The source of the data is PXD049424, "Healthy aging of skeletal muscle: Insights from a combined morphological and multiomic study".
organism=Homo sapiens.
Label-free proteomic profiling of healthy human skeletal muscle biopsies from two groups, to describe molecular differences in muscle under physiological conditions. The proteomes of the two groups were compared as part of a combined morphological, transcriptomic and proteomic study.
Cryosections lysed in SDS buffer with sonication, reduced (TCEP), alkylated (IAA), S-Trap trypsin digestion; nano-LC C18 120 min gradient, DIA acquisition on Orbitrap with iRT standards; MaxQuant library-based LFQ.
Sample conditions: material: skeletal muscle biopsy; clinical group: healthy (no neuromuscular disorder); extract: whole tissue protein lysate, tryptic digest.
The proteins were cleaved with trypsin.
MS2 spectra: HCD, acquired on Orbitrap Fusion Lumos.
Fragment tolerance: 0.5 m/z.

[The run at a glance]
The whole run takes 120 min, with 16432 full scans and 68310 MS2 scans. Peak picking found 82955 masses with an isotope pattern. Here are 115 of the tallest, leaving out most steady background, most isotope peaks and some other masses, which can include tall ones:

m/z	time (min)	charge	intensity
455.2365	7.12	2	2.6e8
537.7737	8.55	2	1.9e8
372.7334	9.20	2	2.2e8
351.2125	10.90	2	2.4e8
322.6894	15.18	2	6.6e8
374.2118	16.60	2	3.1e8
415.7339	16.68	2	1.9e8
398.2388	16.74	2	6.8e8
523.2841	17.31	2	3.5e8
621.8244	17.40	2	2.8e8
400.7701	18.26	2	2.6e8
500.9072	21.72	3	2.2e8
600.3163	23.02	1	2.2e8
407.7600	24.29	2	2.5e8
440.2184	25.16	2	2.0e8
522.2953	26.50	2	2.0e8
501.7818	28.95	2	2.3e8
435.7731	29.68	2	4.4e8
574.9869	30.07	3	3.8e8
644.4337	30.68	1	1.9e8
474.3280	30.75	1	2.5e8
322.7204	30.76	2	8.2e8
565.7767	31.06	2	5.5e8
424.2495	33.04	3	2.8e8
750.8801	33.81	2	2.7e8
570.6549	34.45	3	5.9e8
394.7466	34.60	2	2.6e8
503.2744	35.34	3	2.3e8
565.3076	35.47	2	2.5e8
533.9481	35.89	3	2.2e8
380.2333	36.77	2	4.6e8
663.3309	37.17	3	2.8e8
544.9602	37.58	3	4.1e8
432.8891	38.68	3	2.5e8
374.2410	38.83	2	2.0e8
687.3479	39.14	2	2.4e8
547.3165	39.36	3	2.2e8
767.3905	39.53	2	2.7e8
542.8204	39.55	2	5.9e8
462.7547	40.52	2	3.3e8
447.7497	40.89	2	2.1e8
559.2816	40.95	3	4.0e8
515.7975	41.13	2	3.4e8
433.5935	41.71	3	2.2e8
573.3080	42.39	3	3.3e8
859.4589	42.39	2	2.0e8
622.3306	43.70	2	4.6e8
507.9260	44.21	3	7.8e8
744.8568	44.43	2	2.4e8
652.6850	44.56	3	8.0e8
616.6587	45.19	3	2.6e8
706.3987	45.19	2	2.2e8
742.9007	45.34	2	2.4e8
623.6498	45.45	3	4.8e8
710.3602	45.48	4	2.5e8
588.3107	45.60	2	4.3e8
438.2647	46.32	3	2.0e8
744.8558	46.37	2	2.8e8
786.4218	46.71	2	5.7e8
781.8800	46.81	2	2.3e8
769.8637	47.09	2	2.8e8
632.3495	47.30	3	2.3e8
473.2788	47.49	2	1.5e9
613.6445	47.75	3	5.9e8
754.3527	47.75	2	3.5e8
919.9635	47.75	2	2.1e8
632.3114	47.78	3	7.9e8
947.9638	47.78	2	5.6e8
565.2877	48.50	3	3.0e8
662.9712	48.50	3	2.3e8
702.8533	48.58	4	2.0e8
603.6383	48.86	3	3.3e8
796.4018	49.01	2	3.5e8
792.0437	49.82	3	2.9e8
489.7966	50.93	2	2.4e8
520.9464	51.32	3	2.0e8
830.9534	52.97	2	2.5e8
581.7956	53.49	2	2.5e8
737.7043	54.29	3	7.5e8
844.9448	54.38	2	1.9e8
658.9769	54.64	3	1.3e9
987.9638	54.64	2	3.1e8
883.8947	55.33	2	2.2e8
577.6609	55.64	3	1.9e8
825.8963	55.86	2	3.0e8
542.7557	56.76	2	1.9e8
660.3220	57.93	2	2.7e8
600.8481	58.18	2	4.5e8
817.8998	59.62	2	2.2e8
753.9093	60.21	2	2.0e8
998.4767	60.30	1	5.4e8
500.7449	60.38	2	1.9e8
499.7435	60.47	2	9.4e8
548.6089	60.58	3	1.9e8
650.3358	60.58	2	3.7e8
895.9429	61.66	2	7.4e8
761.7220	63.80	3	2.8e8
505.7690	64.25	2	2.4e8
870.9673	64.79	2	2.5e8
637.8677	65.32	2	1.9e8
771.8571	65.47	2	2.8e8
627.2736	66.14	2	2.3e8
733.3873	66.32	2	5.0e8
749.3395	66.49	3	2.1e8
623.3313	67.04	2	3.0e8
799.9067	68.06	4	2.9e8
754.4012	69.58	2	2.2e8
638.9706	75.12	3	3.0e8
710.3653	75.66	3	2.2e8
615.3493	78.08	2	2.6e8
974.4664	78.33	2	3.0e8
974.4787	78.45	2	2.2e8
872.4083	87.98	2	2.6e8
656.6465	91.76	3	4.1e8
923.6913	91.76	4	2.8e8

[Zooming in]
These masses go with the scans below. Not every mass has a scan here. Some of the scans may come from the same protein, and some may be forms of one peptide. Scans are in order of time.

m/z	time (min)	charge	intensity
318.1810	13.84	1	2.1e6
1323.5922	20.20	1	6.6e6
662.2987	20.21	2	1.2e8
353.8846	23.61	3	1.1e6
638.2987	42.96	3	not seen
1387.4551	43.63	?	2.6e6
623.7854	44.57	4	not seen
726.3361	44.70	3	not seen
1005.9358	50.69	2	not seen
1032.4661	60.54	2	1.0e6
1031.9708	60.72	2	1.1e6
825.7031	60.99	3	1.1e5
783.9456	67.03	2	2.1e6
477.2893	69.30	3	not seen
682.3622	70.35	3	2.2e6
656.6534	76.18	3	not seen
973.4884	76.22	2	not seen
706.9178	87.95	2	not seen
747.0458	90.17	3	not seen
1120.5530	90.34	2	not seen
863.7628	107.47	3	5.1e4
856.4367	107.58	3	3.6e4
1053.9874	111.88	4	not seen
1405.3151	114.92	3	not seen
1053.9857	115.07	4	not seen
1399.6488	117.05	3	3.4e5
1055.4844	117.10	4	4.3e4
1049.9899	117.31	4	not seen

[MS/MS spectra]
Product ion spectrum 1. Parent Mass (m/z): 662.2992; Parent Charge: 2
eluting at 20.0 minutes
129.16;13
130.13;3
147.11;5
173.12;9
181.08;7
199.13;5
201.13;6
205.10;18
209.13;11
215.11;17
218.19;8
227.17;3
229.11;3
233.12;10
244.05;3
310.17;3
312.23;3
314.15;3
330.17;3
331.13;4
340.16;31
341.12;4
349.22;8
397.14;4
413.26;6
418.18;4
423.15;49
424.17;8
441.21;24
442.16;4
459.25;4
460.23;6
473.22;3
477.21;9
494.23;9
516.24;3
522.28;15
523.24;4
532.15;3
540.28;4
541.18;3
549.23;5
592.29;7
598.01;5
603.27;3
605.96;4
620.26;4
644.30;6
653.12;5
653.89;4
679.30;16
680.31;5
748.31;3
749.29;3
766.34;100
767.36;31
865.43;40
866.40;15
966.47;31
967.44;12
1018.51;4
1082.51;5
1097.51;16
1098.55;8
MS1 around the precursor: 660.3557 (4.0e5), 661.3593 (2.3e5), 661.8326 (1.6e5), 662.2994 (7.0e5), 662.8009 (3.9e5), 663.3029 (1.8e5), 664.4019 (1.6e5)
Fragment ions:
129.16  y1-18
147.11  y1
199.13  a2
201.13  y2-17
209.13  b2-18
218.19  y2
227.17  b2
330.17  a3
340.16  b3-18 or y6^2
349.22  y3
441.21  b4-18
460.23  y4-17
477.21  y4
540.28  b5-18
549.23  y10^2
592.29  y5
679.30  y6
680.31  y6 M+1
748.31  y7-18
749.29  y7-17
766.34  y7
767.36  y7 M+1
865.43  y8
866.40  y8 M+1
966.47  y9
967.44  y9 M+1
1097.51  y10
1098.55  y10 M+1
Hits:
* EPMTVSSDQMAK [0.99]
Protein: Carbonic anhydrase 3 (CA3, P07451)

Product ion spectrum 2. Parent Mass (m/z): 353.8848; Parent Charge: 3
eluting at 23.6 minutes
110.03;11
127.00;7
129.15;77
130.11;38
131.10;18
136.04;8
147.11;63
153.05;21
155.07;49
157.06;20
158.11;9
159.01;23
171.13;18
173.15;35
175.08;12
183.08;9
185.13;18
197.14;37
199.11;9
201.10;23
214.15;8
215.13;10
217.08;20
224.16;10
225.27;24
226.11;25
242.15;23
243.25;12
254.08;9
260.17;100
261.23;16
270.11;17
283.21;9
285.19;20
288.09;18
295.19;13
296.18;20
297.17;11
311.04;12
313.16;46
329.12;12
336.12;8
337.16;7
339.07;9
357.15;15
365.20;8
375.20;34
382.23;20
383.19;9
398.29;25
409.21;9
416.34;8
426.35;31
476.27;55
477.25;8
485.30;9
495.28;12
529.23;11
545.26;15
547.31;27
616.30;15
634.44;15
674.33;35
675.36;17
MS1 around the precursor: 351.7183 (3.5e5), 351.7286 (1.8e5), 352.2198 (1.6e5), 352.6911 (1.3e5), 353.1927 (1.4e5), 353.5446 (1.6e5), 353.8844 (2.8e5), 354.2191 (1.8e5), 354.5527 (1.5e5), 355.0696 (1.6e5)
Fragment ions:
129.15  y1-18
147.11  y1
157.06  b3^2
214.15  a2 or b4^2
224.16  b2-18
242.15  b2
260.17  y2
285.19  a3
295.19  b3-18
296.18  b3-17
313.16  b3
365.20  y7-18^2
375.20  y3
398.29  a4
426.35  b4
476.27  y4
477.25  y4 M+1
495.28  b5-18
547.31  y5
Hits:
* KIALSATDLK [0.99]
Protein: Myomesin-1 (MYOM1, P52179)

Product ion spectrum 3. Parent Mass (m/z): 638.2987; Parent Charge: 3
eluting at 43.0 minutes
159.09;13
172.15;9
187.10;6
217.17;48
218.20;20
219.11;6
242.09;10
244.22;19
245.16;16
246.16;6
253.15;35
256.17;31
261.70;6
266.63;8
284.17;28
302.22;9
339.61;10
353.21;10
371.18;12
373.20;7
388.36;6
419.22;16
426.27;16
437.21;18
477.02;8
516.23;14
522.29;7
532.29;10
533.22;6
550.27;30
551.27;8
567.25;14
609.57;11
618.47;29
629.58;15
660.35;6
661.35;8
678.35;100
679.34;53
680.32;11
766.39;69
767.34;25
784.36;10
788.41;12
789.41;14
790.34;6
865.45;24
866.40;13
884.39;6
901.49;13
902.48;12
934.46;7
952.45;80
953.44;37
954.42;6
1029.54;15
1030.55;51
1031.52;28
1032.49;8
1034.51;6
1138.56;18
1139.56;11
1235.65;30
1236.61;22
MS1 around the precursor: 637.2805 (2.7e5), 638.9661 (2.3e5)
Fragment ions:
159.09  immonium W
218.20  y2
253.15  b2
339.61  b6^2
388.36  b7^2
419.22  y5
437.21  b4
477.02  y10^2
516.23  y6
522.29  a5
532.29  b5-18
550.27  b5
551.27  b5 M+1
618.47  y12^2
660.35  b6-18
661.35  b6-17 or y7-18
678.35  b6
679.34  y7
680.32  y7 M+1
766.39  y8
767.34  y8 M+1
865.45  y9
866.40  y9 M+1
884.39  b17^2
934.46  y10-18
952.45  y10
953.44  y10 M+1
1030.55  b9-18
1031.52  b9-18 M+1
1138.56  y11
1139.56  y11 M+1
1235.65  y12
1236.61  y12 M+1
Hits:
* HDPSLQPWSVSYD[-18.0106]GGSAK [0.85]
* none of these [0.15]
Protein: Carbonic anhydrase 3 (CA3, P07451)

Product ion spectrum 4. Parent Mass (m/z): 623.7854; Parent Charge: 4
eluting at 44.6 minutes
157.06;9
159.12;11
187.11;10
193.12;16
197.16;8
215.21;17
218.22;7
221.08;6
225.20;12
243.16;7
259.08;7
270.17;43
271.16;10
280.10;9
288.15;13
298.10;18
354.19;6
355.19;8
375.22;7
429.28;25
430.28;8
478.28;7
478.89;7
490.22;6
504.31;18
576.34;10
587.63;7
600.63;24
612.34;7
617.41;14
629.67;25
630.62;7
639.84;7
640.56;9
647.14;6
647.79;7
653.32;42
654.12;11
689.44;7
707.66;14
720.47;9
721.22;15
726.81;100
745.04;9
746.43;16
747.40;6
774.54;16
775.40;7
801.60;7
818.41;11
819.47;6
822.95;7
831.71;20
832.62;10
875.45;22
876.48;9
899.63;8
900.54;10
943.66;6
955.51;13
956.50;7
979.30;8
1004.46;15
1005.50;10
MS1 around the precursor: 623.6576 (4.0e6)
Fragment ions:
159.12  immonium W
215.21  y4^2
218.22  y2
288.15  a2
298.10  b2-18
355.19  b3-18
429.28  y4
430.28  y4 M+1
478.28  y8^2
576.34  y5
600.63  y15^3
629.67  y16^3
653.32  y17^3
689.44  y6
707.66  y18^3
721.22  b18^3
726.81  y19^3
774.54  y13^2
818.41  y7
819.47  y7 M+1
831.71  y14^2
943.66  y16^2
955.51  y8
956.50  y8 M+1
979.30  y17^2
Hits:
* EWGYASHNGPDHWHELFPNAK [0.99]
Protein: Carbonic anhydrase 3 (CA3, P07451)

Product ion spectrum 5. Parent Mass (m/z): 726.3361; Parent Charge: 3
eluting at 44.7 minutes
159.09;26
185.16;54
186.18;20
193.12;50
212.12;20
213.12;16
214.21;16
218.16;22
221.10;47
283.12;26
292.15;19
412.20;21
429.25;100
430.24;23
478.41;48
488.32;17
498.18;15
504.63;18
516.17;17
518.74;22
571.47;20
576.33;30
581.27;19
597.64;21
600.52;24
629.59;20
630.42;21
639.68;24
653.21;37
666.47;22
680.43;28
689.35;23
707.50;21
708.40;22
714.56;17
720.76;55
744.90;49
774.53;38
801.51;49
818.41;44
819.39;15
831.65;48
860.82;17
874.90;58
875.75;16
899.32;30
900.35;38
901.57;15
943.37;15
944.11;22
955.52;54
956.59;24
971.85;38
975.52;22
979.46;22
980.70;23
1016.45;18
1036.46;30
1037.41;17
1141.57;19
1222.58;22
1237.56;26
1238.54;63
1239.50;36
Relative to scan 4, this peptide measures about 315.13 Da lighter. The peaks in common include scan 4's y8^2, y13^2, y14^2, y15^3, y16^2, y16^3, y17^3 and y18^3.
Fragment ions:
159.09  immonium W
193.12  a2
218.16  y2
221.10  b2
292.15  b3
412.20  y4-17
429.25  y4
430.24  y4 M+1
478.41  y8^2
498.18  b5-18
516.17  b5
518.74  b10^2
571.47  y9^2
576.33  y5
600.52  y15^3
629.59  y16^3
630.42  b6
653.21  y17^3
680.43  b12^2
689.35  y6
707.50  y18^3
744.90  b13^2
774.53  y13^2
801.51  b14^2
818.41  y7
819.39  y7 M+1
831.65  y14^2
874.90  b15^2
899.32  b9
900.35  y15^2
943.37  y16^2
955.52  y8
956.59  y8 M+1
980.70  b17^2
1016.45  b18^2
1036.46  b10
1037.41  b10 M+1
1141.57  y9
1222.58  b11
Hits:
* GYASHNGPDHWHELFPNAK [0.99]
Protein: Carbonic anhydrase 3 (CA3, P07451)

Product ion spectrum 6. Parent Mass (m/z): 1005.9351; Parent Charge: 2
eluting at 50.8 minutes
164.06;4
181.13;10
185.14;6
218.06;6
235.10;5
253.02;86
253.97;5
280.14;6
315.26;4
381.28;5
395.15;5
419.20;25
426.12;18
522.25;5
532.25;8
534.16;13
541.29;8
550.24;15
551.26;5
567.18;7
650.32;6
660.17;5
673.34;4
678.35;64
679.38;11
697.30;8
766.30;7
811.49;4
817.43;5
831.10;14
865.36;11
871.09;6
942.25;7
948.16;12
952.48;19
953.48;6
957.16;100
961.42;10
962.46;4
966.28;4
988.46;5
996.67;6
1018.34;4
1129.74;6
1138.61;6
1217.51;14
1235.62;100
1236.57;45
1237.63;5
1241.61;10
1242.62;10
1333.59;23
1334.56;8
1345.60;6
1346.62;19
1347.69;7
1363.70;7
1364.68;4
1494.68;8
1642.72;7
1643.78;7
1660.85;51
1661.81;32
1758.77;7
Against scan 3, this peptide measures about 97.98 Da heavier. Recurring here: that scan's b2, b5, b6 and y2. Shifted by that mass: scan 3's y12 to 1333.59.
Fragment ions:
218.06  y2
235.10  b2-18
253.02  b2
419.20  y5 or b4-18
522.25  a5
532.25  b5-18
534.16  y6
550.24  b5
551.26  b5 M+1
650.32  a6
660.17  b6-18
678.35  b6
679.38  b6 M+1
697.30  y7
766.30  y8-98
831.10  y16-98^2 or y15^2
865.36  y9-98
952.48  y10-98
953.48  y10-98 M+1
957.16  precursor-98^2
961.42  b8
962.46  b8 M+1
1138.61  y11-98
1235.62  y12-98
1333.59  y12
1334.56  y12 M+1
1363.70  y13-98
1364.68  y13-98 M+1
1494.68  b13-98
1660.85  y16-98
1758.77  y16
Hits:
* HDPSLQPWSVS[+79.9663]YDGGSAK [0.75]
* HDPSLQPWS[+79.9663]VSYDGGSAK [0.20]
Protein: Carbonic anhydrase 3 (CA3, P07451)

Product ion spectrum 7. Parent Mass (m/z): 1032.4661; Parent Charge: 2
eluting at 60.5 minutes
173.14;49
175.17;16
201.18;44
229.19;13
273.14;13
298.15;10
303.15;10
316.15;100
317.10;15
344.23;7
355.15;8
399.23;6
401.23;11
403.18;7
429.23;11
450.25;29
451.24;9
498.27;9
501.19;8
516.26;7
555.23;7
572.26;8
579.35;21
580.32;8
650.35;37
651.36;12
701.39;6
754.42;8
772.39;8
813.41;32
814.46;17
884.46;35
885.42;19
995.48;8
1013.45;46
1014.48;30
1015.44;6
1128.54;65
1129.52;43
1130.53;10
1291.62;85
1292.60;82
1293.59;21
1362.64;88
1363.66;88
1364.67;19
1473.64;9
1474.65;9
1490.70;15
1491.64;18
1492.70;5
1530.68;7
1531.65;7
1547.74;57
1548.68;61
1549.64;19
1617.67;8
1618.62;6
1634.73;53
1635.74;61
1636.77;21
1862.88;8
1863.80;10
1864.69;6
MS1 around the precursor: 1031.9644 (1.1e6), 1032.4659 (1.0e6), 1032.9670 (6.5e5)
Fragment ions:
173.14  a2
175.17  y1
201.18  b2
298.15  b3-18
303.15  y2
316.15  b3
401.23  a4
429.23  b4
450.25  y3
451.24  y3 M+1
498.27  b5-18
516.26  b5
555.23  b6-18
579.35  y4
580.32  y4 M+1
650.35  y5
651.36  y5 M+1
701.39  b7
754.42  b8-18
772.39  b8
813.41  y6
814.46  y6 M+1
884.46  y7
885.42  y7 M+1
995.48  y8-18
1013.45  y8
1014.48  y8 M+1
1128.54  y9
1129.52  y9 M+1
1291.62  y10
1292.60  y10 M+1
1362.64  y11
1363.66  y11 M+1
1473.64  y12-17
1474.65  y12-17 M+1
1490.70  y12
1530.68  y13-17
1531.65  y13-17 M+1
1547.74  y13
1548.68  y13 M+1
1617.67  y14-17
1618.62  y14-17 M+1
1634.73  y14
1635.74  y14 M+1
1862.88  y16
1863.80  y16 M+1
Hits:
* TVDLSGQAYDEAYAEFQR via the M+1 peak [0.65]
* TVDLSGQ[+0.9840]AYDEAYAEFQR [0.10]
* none of these [0.25]
Protein: Myomesin-1 (MYOM1, P52179), if the peptide is right

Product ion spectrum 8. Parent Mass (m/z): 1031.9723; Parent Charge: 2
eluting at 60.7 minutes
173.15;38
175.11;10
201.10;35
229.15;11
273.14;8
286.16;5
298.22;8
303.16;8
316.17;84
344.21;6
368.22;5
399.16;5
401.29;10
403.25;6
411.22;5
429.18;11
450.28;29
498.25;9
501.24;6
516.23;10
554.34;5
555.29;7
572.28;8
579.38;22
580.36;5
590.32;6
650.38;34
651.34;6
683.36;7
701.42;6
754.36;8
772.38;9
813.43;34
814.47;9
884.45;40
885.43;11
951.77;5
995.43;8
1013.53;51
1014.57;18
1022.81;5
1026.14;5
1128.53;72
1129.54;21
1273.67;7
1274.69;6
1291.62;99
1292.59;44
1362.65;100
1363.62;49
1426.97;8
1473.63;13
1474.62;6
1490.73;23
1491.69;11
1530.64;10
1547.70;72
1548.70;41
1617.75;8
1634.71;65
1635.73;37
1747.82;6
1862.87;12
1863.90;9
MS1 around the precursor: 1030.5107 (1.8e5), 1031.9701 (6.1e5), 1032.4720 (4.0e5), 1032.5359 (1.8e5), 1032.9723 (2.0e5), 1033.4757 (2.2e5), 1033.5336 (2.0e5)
Fragment ions:
173.15  a2
175.11  y1
201.10  b2
286.16  y2-17
298.22  b3-18
303.16  y2
316.17  b3
401.29  a4
411.22  b4-18
429.18  b4
450.28  y3
498.25  b5-18
516.23  b5
555.29  b6-18
579.38  y4
580.36  y4 M+1
650.38  y5
651.34  y5 M+1
683.36  b7-18
701.42  b7
754.36  b8-18
772.38  b8
813.43  y6
814.47  y6 M+1
884.45  y7
885.43  y7 M+1
995.43  y8-18
1013.53  y8
1014.57  y8 M+1
1128.53  y9
1129.54  y9 M+1
1273.67  y10-18
1274.69  y10-18 M+1
1291.62  y10
1292.59  y10 M+1
1362.65  y11
1363.62  y11 M+1
1473.63  y12-17
1474.62  y12-17 M+1
1490.73  y12
1491.69  y12 M+1
1530.64  y13-17
1547.70  y13
1548.70  y13 M+1
1617.75  y14-17
1634.71  y14
1635.73  y14 M+1
1747.82  y15
1862.87  y16
1863.90  y16 M+1
Hits:
* TVDLSGQAYDEAYAEFQR [0.99]
Protein: Myomesin-1 (MYOM1, P52179)

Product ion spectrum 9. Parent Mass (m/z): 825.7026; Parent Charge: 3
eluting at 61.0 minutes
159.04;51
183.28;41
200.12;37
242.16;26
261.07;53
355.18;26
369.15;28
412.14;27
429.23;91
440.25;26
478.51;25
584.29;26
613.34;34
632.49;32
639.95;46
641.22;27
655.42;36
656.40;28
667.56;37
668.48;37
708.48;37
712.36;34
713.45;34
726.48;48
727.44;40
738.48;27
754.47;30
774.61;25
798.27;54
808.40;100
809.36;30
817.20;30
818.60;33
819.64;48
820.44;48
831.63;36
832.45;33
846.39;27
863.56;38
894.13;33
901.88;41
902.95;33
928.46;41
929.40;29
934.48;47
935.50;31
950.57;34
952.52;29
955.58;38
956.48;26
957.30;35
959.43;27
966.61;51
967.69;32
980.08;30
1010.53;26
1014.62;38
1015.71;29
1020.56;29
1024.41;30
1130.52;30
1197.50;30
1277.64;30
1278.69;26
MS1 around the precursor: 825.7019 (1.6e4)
Compared with scan 4, the neutral mass is about 17.03 Da lighter. The peaks in common include scan 4's y4, y7, y8, y8^2 and y13^2.
Fragment ions:
159.04  immonium W
200.12  y2-18
355.18  b3-18
412.14  y4-17
429.23  y4
478.51  y8^2
639.95  y10^2
774.61  y13^2
818.60  y7
894.13  b15^2
928.46  b8
929.40  b8 M+1
950.57  b16^2
955.58  y8
956.48  y8 M+1
1024.41  b17^2
1197.50  b11
Hits:
* EWGYASHN[-17.0265]GPDHWHELFPNAK [0.60]
* none of these [0.40]
Protein: Carbonic anhydrase 3 (CA3, P07451), if the peptide is right

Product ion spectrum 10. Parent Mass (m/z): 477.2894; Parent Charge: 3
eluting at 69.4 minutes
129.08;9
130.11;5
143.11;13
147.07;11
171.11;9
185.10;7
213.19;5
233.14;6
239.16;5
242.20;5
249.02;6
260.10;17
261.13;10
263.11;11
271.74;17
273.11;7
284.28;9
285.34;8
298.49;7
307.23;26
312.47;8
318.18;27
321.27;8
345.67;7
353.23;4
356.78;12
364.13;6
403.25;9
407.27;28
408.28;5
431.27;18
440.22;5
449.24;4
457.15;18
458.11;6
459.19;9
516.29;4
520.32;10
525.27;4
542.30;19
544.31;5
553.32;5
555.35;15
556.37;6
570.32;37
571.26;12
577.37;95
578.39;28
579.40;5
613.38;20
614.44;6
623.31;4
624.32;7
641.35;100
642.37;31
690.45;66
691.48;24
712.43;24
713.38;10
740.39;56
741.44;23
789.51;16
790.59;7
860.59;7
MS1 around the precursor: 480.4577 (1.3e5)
Fragment ions:
129.08  y1-18
143.11  b2^2
147.07  y1
242.20  y2-18
260.10  y2
321.27  b6^2
345.67  y6^2
407.27  y3
408.28  y3 M+1
431.27  y8^2
440.22  b4-17
457.15  b4
458.11  b4 M+1
520.32  y4
542.30  a5
553.32  b5-17
570.32  b5
571.26  b5 M+1
577.37  y5
578.39  y5 M+1
623.31  b6-18
624.32  b6-17
641.35  b6
690.45  y6
691.48  y6 M+1
740.39  b7
741.44  b7 M+1
789.51  y7
790.59  y7 M+1
860.59  y8
Hits:
* QRDGIAVIGIFLK [0.98]
Protein: Carbonic anhydrase 3 (CA3, P07451)

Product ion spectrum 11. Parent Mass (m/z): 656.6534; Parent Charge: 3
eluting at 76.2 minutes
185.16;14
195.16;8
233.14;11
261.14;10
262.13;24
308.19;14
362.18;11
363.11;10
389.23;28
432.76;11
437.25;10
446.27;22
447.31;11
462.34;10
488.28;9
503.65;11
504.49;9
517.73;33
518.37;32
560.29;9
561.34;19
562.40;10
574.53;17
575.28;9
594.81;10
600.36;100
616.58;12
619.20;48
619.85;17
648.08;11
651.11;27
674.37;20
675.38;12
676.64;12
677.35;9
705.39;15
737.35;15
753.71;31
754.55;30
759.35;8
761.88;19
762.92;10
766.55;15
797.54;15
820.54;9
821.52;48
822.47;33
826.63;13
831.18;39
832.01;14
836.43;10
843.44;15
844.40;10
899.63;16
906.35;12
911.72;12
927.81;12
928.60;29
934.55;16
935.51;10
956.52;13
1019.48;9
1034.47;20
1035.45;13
Fragment ions:
262.13  y2
308.19  b3
437.25  b4
446.27  y4
517.73  b9^2
561.34  y5
574.53  b10^2
600.36  y15^3
619.20  y16^3
648.08  b11^2
674.37  y6
759.35  b7
761.88  b13^2
766.55  y13^2
797.54  b14^2
821.52  y7
831.18  y14^2
899.63  y15^2
906.35  b8
911.72  b16^2
934.55  y8
935.51  y8 M+1
1034.47  b9
1035.45  b9 M+1
Hits:
* IGHENGEFQIFLDALDK with a sodium ion in place of a proton (+21.982 Da) (unlocalised) [0.90]
Protein: Carbonic anhydrase 3 (CA3, P07451)

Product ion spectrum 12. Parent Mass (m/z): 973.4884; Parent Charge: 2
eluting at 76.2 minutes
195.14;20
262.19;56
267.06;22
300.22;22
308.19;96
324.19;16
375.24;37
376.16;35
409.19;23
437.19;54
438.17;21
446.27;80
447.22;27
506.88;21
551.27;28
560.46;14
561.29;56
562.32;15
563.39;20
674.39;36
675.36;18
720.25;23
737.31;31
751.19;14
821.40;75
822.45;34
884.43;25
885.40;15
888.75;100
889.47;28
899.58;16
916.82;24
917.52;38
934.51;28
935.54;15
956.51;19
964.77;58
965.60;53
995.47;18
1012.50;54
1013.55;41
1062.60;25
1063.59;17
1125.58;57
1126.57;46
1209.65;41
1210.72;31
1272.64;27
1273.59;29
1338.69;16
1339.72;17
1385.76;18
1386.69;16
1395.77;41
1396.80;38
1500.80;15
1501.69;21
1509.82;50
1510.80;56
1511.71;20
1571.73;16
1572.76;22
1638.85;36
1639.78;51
Relative to scan 11, this peptide measures about 21.98 Da lighter. Recurring here: scan 11's b3, b4, y2, y4, y5, y6, y7 and y8. Shifted by that mass, divided by the ion's charge: scan 11's b7 to 737.31, b8 to 884.43, b9 to 1012.50, b9^2 to 506.88, b10^2 to 563.39.
Fragment ions:
262.19  y2
308.19  b3
375.24  y3
409.19  a4
437.19  b4
438.17  b4 M+1
446.27  y4
447.22  y4 M+1
506.88  b9^2
551.27  b5
561.29  y5
562.32  y5 M+1
563.39  b10^2
674.39  y6
675.36  y6 M+1
720.25  b7-17
737.31  b7
821.40  y7
822.45  y7 M+1
884.43  b8
885.40  b8 M+1
888.75  y15^2
934.51  y8
935.54  y8 M+1
964.77  precursor-18^2
995.47  b9-17
1012.50  b9
1013.55  b9 M+1
1062.60  y9
1063.59  y9 M+1
1125.58  b10
1126.57  b10 M+1
1209.65  y10
1210.72  y10 M+1
1272.64  b11
1338.69  y11
1385.76  b12
1386.69  b12 M+1
1395.77  y12
1396.80  y12 M+1
1500.80  b13
1509.82  y13
1510.80  y13 M+1
1571.73  b14
1638.85  y14
Hits:
* IGHENGEFQIFLDALDK [0.99]
Protein: Carbonic anhydrase 3 (CA3, P07451)

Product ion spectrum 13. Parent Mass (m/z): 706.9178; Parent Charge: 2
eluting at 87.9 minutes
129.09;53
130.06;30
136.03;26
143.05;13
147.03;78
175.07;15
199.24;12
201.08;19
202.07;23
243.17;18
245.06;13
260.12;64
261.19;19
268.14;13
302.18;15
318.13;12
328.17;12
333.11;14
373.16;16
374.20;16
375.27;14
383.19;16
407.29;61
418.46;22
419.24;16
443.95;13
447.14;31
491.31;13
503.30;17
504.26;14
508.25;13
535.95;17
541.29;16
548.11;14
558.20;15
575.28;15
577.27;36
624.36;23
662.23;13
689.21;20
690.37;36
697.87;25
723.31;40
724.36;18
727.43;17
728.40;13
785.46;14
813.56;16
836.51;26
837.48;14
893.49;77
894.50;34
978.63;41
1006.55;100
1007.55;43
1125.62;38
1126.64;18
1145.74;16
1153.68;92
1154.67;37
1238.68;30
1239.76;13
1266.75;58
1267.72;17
Against scan 10, the neutral mass is about 17.03 Da lighter. Shared peaks include that scan's y1, y2, y3, y5 and y6. Shifted by that mass: that scan's b6 to 624.36, b7 to 723.31.
Fragment ions:
129.09  y1-18
147.03  y1
243.17  y2-17
260.12  y2
268.14  b2
383.19  b3
407.29  y3
503.30  y4-17
577.27  y5
624.36  b6
690.37  y6
697.87  precursor-18^2
723.31  b7
724.36  b7 M+1
836.51  b8
837.48  b8 M+1
893.49  b9
894.50  b9 M+1
1006.55  b10
1007.55  b10 M+1
1145.74  y11
1153.68  b11
1154.67  b11 M+1
1266.75  b12
1267.72  b12 M+1
Hits:
* [-17.0265]-QRDGIAVIGIFLK [0.99]
Protein: Carbonic anhydrase 3 (CA3, P07451)

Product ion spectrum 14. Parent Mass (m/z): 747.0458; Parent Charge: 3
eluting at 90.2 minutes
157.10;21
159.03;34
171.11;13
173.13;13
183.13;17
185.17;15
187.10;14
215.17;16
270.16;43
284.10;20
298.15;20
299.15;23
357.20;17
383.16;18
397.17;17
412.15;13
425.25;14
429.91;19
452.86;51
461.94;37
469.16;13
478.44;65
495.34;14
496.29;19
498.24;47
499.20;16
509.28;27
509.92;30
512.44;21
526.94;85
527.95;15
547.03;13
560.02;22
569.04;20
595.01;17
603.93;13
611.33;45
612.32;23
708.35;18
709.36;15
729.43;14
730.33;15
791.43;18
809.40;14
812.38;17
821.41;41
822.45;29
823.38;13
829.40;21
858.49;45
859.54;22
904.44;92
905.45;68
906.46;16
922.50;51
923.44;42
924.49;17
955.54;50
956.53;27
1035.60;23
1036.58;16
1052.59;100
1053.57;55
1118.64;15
Fragment ions:
157.10  a2
159.03  immonium W
185.17  b2
299.15  b3
412.15  b4
429.91  y7^2
478.44  y8^2
495.34  b5-18
496.29  b5-17
526.94  y9^2
730.33  b7
812.38  y14^2 or b8-17
829.40  b8
858.49  y7
859.54  y7 M+1
955.54  y8
956.53  y8 M+1
1035.60  y9-17
1036.58  y9-17 M+1
1052.59  y9
1053.57  y9 M+1
Hits:
* ALNLTCNVWGDPPPEVSWLK [0.90]
Protein: Myomesin-1 (MYOM1, P52179)

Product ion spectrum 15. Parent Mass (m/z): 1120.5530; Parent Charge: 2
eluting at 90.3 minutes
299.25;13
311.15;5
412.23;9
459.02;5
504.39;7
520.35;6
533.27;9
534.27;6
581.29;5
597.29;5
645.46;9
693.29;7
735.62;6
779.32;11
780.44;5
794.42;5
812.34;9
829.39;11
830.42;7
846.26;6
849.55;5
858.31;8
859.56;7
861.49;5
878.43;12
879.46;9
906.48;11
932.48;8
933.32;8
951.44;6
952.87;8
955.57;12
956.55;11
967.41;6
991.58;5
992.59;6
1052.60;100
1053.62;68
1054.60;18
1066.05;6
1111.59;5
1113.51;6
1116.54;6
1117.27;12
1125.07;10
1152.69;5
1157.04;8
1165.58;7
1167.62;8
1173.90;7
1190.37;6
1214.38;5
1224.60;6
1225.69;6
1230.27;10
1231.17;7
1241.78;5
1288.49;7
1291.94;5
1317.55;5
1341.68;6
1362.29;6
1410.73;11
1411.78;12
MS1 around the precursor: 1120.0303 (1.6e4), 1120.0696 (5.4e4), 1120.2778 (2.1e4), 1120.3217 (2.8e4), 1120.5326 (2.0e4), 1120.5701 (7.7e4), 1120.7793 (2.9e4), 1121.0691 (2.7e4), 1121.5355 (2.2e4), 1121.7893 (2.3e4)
Compared with scan 14, this peptide measures about 0.98 Da heavier. Shared peaks include scan 14's b3, b4, y8 and y9.
Fragment ions:
299.25  b3
412.23  b4
533.27  y4
812.34  b8-18
830.42  b8
955.57  y8
1052.60  y9
1053.62  y9 M+1
1111.59  precursor-18^2
1167.62  y10
1224.60  y11
1225.69  y11 M+1
1410.73  y12
1411.78  y12 M+1
Hits:
* ALNLTCN[+0.9840]VWGDPPPEVSWLK [0.85]
* none of these [0.15]
Protein: Myomesin-1 (MYOM1, P52179)

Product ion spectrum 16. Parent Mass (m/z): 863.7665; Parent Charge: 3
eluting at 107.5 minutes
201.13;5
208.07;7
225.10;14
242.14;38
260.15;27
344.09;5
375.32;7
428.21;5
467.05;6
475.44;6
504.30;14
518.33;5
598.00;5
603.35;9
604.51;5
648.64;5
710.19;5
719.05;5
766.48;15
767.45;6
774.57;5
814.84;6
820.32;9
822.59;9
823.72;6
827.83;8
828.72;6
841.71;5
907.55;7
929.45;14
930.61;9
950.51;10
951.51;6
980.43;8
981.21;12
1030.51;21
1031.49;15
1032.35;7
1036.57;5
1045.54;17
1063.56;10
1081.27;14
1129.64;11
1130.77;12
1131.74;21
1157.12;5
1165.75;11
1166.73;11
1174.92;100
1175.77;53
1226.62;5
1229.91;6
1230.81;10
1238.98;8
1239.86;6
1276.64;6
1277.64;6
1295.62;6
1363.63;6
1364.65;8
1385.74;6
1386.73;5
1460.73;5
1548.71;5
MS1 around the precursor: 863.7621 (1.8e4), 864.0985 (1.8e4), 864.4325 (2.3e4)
Fragment ions: no ion series assigned
Hits: unidentified

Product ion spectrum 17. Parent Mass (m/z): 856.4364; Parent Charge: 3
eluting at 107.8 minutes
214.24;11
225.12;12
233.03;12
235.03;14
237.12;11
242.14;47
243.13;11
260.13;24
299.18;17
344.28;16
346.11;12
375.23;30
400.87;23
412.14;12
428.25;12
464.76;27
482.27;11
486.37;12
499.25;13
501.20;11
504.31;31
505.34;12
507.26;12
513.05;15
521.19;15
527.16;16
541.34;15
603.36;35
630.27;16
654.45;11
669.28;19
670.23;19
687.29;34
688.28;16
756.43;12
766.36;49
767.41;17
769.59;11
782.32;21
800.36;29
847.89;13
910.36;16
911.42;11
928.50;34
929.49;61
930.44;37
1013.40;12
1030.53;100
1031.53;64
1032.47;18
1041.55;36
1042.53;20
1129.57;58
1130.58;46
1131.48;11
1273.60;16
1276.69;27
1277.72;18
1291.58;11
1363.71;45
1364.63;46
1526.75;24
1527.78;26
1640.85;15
Fragment ions:
214.24  a2
225.12  b2-17
242.14  b2
260.13  y2
344.28  b7^2
375.23  y3
400.87  b8^2
412.14  b4-18
501.20  b5
504.31  y4
505.34  y4 M+1
603.36  y5
630.27  b6
669.28  b7-18
687.29  b7
688.28  b7 M+1
766.36  y6
767.41  y6 M+1
769.59  b14^2
782.32  b8-18
800.36  b8
928.50  b9
929.49  y7
930.44  y7 M+1
1030.53  y8
1031.53  y8 M+1
1041.55  b10
1042.53  b10 M+1
1129.57  y9
1130.58  y9 M+1
1273.60  b12-18
1276.69  y10
1277.72  y10 M+1
1291.58  b12
1363.71  y11
1364.63  y11 M+1
1526.75  y12
1527.78  y12 M+1
Hits:
* IQSTAEGIQLYSFVTYYVEDLK [0.99]
Protein: Myomesin-1 (MYOM1, P52179)

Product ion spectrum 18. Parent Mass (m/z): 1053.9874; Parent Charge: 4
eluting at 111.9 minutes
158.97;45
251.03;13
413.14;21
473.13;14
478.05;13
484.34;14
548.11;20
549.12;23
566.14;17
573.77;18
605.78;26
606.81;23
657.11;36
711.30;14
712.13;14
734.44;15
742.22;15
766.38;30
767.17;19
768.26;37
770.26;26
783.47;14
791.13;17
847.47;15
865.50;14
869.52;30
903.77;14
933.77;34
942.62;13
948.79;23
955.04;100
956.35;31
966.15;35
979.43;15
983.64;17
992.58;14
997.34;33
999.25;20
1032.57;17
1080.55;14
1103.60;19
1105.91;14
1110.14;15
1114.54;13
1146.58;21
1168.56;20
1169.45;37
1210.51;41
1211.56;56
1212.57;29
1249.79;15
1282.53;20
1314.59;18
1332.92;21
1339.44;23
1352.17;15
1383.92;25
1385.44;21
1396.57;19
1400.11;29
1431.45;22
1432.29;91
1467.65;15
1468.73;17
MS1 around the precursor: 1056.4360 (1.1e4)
Relative to scan 1, the neutral mass is about 2889.34 Da heavier. Recurring here: that scan's y7, y8 and y9.
Fragment ions:
158.97  immonium W
251.03  a2
548.11  b4-18
566.14  b4
605.78  y11^2
711.30  b5-18
734.44  y13^2
766.38  y7
770.26  y20^3
847.47  y15^2 or y8-18
865.50  y8
955.04  y25^3
966.15  y9
997.34  y17^2
1210.51  y11
1339.44  y12
1383.92  y24^2
1432.29  y25^2
1467.65  y13
1468.73  y13 M+1
Hits:
* DYWTYQGSFTTPPCEECIVWLLLKEPM[+15.9949]TVSSDQMAK [0.90]
Protein: Carbonic anhydrase 3 (CA3, P07451)

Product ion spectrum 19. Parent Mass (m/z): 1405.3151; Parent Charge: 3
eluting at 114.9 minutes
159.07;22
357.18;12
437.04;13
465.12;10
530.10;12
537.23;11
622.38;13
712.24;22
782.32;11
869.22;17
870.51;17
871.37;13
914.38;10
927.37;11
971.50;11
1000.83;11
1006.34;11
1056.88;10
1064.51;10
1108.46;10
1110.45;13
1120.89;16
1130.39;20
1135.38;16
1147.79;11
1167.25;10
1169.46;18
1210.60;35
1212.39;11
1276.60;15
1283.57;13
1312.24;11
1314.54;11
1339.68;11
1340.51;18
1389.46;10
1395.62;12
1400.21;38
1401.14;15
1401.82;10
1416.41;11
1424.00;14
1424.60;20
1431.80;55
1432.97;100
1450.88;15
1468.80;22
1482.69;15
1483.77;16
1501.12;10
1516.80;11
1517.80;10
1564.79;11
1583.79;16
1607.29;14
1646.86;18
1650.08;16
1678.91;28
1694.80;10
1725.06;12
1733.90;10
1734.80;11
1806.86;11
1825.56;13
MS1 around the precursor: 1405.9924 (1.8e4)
Fragment ions:
159.07  immonium W
437.04  a3
465.12  b3
782.32  y7
914.38  b7
1130.39  b9-18
1210.60  y11
1283.57  y22^2
1339.68  y12
1431.80  y25^2
1482.69  y26^2
1678.91  y30^2
1733.90  y31-18^2
1806.86  y16
Hits:
* DYWTYQGSFTTPPCEECIVWLLLKEPMTVSSDQM[+15.9949]AK via the M+1 peak [0.80]
* DYWTYQGSFTTPPCEECIVWLLLKEPM[+15.9949]TVSSDQMAK via the M+1 peak [0.05]
* none of these [0.15]
Protein: Carbonic anhydrase 3 (CA3, P07451)

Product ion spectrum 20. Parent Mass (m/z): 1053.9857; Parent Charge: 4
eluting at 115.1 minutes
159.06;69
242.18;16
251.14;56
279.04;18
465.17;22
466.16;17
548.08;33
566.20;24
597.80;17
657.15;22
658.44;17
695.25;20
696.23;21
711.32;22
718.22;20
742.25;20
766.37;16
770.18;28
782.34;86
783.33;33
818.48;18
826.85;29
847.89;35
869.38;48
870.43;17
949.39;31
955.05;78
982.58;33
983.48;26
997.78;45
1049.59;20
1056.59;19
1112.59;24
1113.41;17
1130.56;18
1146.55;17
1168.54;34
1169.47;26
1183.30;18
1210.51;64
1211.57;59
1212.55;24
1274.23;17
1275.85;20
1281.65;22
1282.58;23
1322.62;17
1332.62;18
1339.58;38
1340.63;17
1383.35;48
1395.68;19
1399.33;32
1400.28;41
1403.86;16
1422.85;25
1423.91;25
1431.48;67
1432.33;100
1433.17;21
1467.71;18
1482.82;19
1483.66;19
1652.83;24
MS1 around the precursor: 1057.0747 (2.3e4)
The same precursor as scan 18, but 3 min later. A modification may sit on another residue here, which would move the fragments between the two sites. Recurring here: that scan's b4, y11, y12, y13, y20^3 and y25^2.
Fragment ions:
159.06  immonium W
251.14  a2
279.04  b2
465.17  b3
566.20  b4
695.25  y6
711.32  b5-18
770.18  y20^3
782.34  y7
783.33  y7 M+1
982.58  y9
983.48  y9 M+1
1049.59  precursor-18^4
1130.56  b9-18
1210.51  y11
1211.57  y11 M+1
1322.62  y12-17 or a11
1332.62  b11-18
1339.58  y12
1340.63  y12 M+1
1383.35  y24^2
1432.33  y25^2
1467.71  y13
1482.82  y26^2
Hits:
* DYWTYQGSFTTPPCEECIVWLLLKEPMTVSSDQM[+15.9949]AK [0.90]
Protein: Carbonic anhydrase 3 (CA3, P07451)

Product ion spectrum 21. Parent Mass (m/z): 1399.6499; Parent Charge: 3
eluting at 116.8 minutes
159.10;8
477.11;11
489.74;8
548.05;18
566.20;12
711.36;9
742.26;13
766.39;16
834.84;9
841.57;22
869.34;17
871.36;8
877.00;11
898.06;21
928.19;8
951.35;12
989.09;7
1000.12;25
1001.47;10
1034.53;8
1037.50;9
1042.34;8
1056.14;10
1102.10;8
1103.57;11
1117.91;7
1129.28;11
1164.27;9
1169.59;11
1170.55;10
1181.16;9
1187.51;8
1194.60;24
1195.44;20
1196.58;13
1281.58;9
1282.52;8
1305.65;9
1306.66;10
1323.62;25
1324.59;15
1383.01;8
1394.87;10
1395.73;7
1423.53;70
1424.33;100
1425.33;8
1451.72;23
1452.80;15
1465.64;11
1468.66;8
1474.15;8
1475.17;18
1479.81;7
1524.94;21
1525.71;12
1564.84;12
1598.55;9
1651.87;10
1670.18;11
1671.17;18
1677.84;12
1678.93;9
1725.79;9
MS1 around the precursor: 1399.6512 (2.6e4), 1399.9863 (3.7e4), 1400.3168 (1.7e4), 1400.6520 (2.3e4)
Compared with scan 20, this peptide measures about 15.99 Da lighter. Recurring here: scan 20's b4. Shifted by that mass, divided by the ion's charge: scan 20's y7 to 766.39, y11 to 1194.60, y12 to 1323.62, y13 to 1451.72, y25^2 to 1424.33.
Fragment ions:
159.10  immonium W
566.20  b4
711.36  b5-18
766.39  y7
989.09  y17^2
1001.47  b8
1102.10  b19-18^2
1194.60  y11
1195.44  y11 M+1
1305.65  y12-18
1323.62  y12
1324.59  y12 M+1
1424.33  y25^2
1451.72  y13
1452.80  y13 M+1
1475.17  y26^2
1564.84  y14
1671.17  y30^2
1677.84  y15
1678.93  y15 M+1
Hits:
* DYWTYQGSFTTPPCEECIVWLLLKEPMTVSSDQMAK [0.90]
Protein: Carbonic anhydrase 3 (CA3, P07451)

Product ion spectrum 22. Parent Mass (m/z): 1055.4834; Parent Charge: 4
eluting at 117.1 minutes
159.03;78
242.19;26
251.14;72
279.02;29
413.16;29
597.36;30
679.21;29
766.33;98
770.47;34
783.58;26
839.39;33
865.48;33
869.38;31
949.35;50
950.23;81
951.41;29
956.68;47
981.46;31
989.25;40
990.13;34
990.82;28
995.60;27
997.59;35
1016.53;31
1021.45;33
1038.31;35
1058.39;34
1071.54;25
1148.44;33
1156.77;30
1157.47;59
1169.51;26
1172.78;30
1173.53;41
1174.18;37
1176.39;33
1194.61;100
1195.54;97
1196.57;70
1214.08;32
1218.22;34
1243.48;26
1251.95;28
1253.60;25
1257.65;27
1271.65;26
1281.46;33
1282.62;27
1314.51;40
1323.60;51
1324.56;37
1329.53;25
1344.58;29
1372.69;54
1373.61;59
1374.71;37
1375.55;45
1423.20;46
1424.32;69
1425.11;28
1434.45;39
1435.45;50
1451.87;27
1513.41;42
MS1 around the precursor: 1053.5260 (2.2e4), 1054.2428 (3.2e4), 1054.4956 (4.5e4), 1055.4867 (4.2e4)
Fragment ions: no ion series assigned
Hits: no peptide assigned

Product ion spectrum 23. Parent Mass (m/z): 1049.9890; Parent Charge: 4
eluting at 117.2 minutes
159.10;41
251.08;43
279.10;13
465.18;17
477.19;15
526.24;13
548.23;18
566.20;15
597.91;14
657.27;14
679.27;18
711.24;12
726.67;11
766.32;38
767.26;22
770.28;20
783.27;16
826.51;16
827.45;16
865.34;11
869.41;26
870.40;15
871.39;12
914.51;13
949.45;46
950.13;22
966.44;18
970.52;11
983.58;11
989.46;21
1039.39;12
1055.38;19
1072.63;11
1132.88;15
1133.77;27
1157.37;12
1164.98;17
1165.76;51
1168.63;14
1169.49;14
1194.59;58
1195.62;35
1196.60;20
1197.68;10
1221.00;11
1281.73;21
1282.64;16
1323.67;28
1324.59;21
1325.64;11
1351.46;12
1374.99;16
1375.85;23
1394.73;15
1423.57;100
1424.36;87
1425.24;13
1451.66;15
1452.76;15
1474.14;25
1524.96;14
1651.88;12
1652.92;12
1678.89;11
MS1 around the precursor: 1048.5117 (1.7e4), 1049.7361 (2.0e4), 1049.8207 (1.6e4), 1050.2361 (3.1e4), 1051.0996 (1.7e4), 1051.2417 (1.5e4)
Same neutral mass as scan 21, in a different charge state and at about the same time. The peaks in common include that scan's b4, y7, y11, y12 and y13.
Fragment ions:
159.10  immonium W
251.08  a2
279.10  b2
465.18  b3
477.19  y4
548.23  b4-18
566.20  b4
597.91  y11^2
679.27  y6
711.24  b5-18
766.32  y7
767.26  y7 M+1
865.34  y8
950.13  y25^3
966.44  y9
1194.59  y11
1195.62  y11 M+1
1323.67  y12
1324.59  y12 M+1
1375.85  y24^2
1451.66  y13
1452.76  y13 M+1
Hits:
* DYWTYQGSFTTPPCEECIVWLLLKEPMTVSSDQMAK [0.90]
Protein: Carbonic anhydrase 3 (CA3, P07451)

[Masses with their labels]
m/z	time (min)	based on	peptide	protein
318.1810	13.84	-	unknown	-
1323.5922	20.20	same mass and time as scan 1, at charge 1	EPMTVSSDQMAK	CA3
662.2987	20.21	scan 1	EPMTVSSDQMAK	CA3
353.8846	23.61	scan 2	KIALSATDLK	MYOM1
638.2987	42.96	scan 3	HDPSLQPWSVSYD[-18.0106]GGSAK	CA3
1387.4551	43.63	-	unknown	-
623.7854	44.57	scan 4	EWGYASHNGPDHWHELFPNAK	CA3
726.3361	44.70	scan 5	GYASHNGPDHWHELFPNAK	CA3
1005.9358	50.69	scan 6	HDPSLQPWSVS[+79.9663]YDGGSAK (site uncertain)	CA3
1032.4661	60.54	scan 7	TVDLSGQAYDEAYAEFQR via the M+1 peak (uncertain)	MYOM1, if the peptide is right
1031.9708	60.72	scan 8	TVDLSGQAYDEAYAEFQR	MYOM1
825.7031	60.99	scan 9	EWGYASHN[-17.0265]GPDHWHELFPNAK (uncertain)	CA3, if the peptide is right
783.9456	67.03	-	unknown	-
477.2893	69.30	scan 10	QRDGIAVIGIFLK	CA3
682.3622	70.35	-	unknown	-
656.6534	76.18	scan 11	IGHENGEFQIFLDALDK, carrying a sodium ion in place of a proton (+21.982 Da) at an undetermined site	CA3
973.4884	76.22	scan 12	IGHENGEFQIFLDALDK	CA3
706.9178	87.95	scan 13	[-17.0265]-QRDGIAVIGIFLK	CA3
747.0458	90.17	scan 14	ALNLTCNVWGDPPPEVSWLK	MYOM1
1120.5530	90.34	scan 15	ALNLTCN[+0.9840]VWGDPPPEVSWLK	MYOM1
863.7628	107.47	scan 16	unknown	-
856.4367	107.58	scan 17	IQSTAEGIQLYSFVTYYVEDLK	MYOM1
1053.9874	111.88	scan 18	DYWTYQGSFTTPPCEECIVWLLLKEPM[+15.9949]TVSSDQMAK	CA3
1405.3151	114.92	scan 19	DYWTYQGSFTTPPCEECIVWLLLKEPMTVSSDQM[+15.9949]AK via the M+1 peak (site uncertain)	CA3
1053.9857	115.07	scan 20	DYWTYQGSFTTPPCEECIVWLLLKEPMTVSSDQM[+15.9949]AK	CA3
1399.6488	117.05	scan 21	DYWTYQGSFTTPPCEECIVWLLLKEPMTVSSDQMAK	CA3
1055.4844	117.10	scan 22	unknown	-
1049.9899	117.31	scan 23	DYWTYQGSFTTPPCEECIVWLLLKEPMTVSSDQMAK	CA3

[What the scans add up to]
- Scans 1, 3, 4, 5, 6, 10, 11, 12, 13, 18, 19, 20, 21 and 23: 7 peptides of Carbonic anhydrase 3 (CA3, P07451). These scans cover residues 4-24, 40-57, 136-165 and 189-224 of its 260 residues. Scan 9 may belong here too.
- Scans 2, 8, 14, 15 and 17: 4 peptides of Myomesin-1 (MYOM1, P52179). These scans cover residues 1458-1489, 1543-1560 and 1589-1608 of its 1685 residues. Scan 7 may belong here too.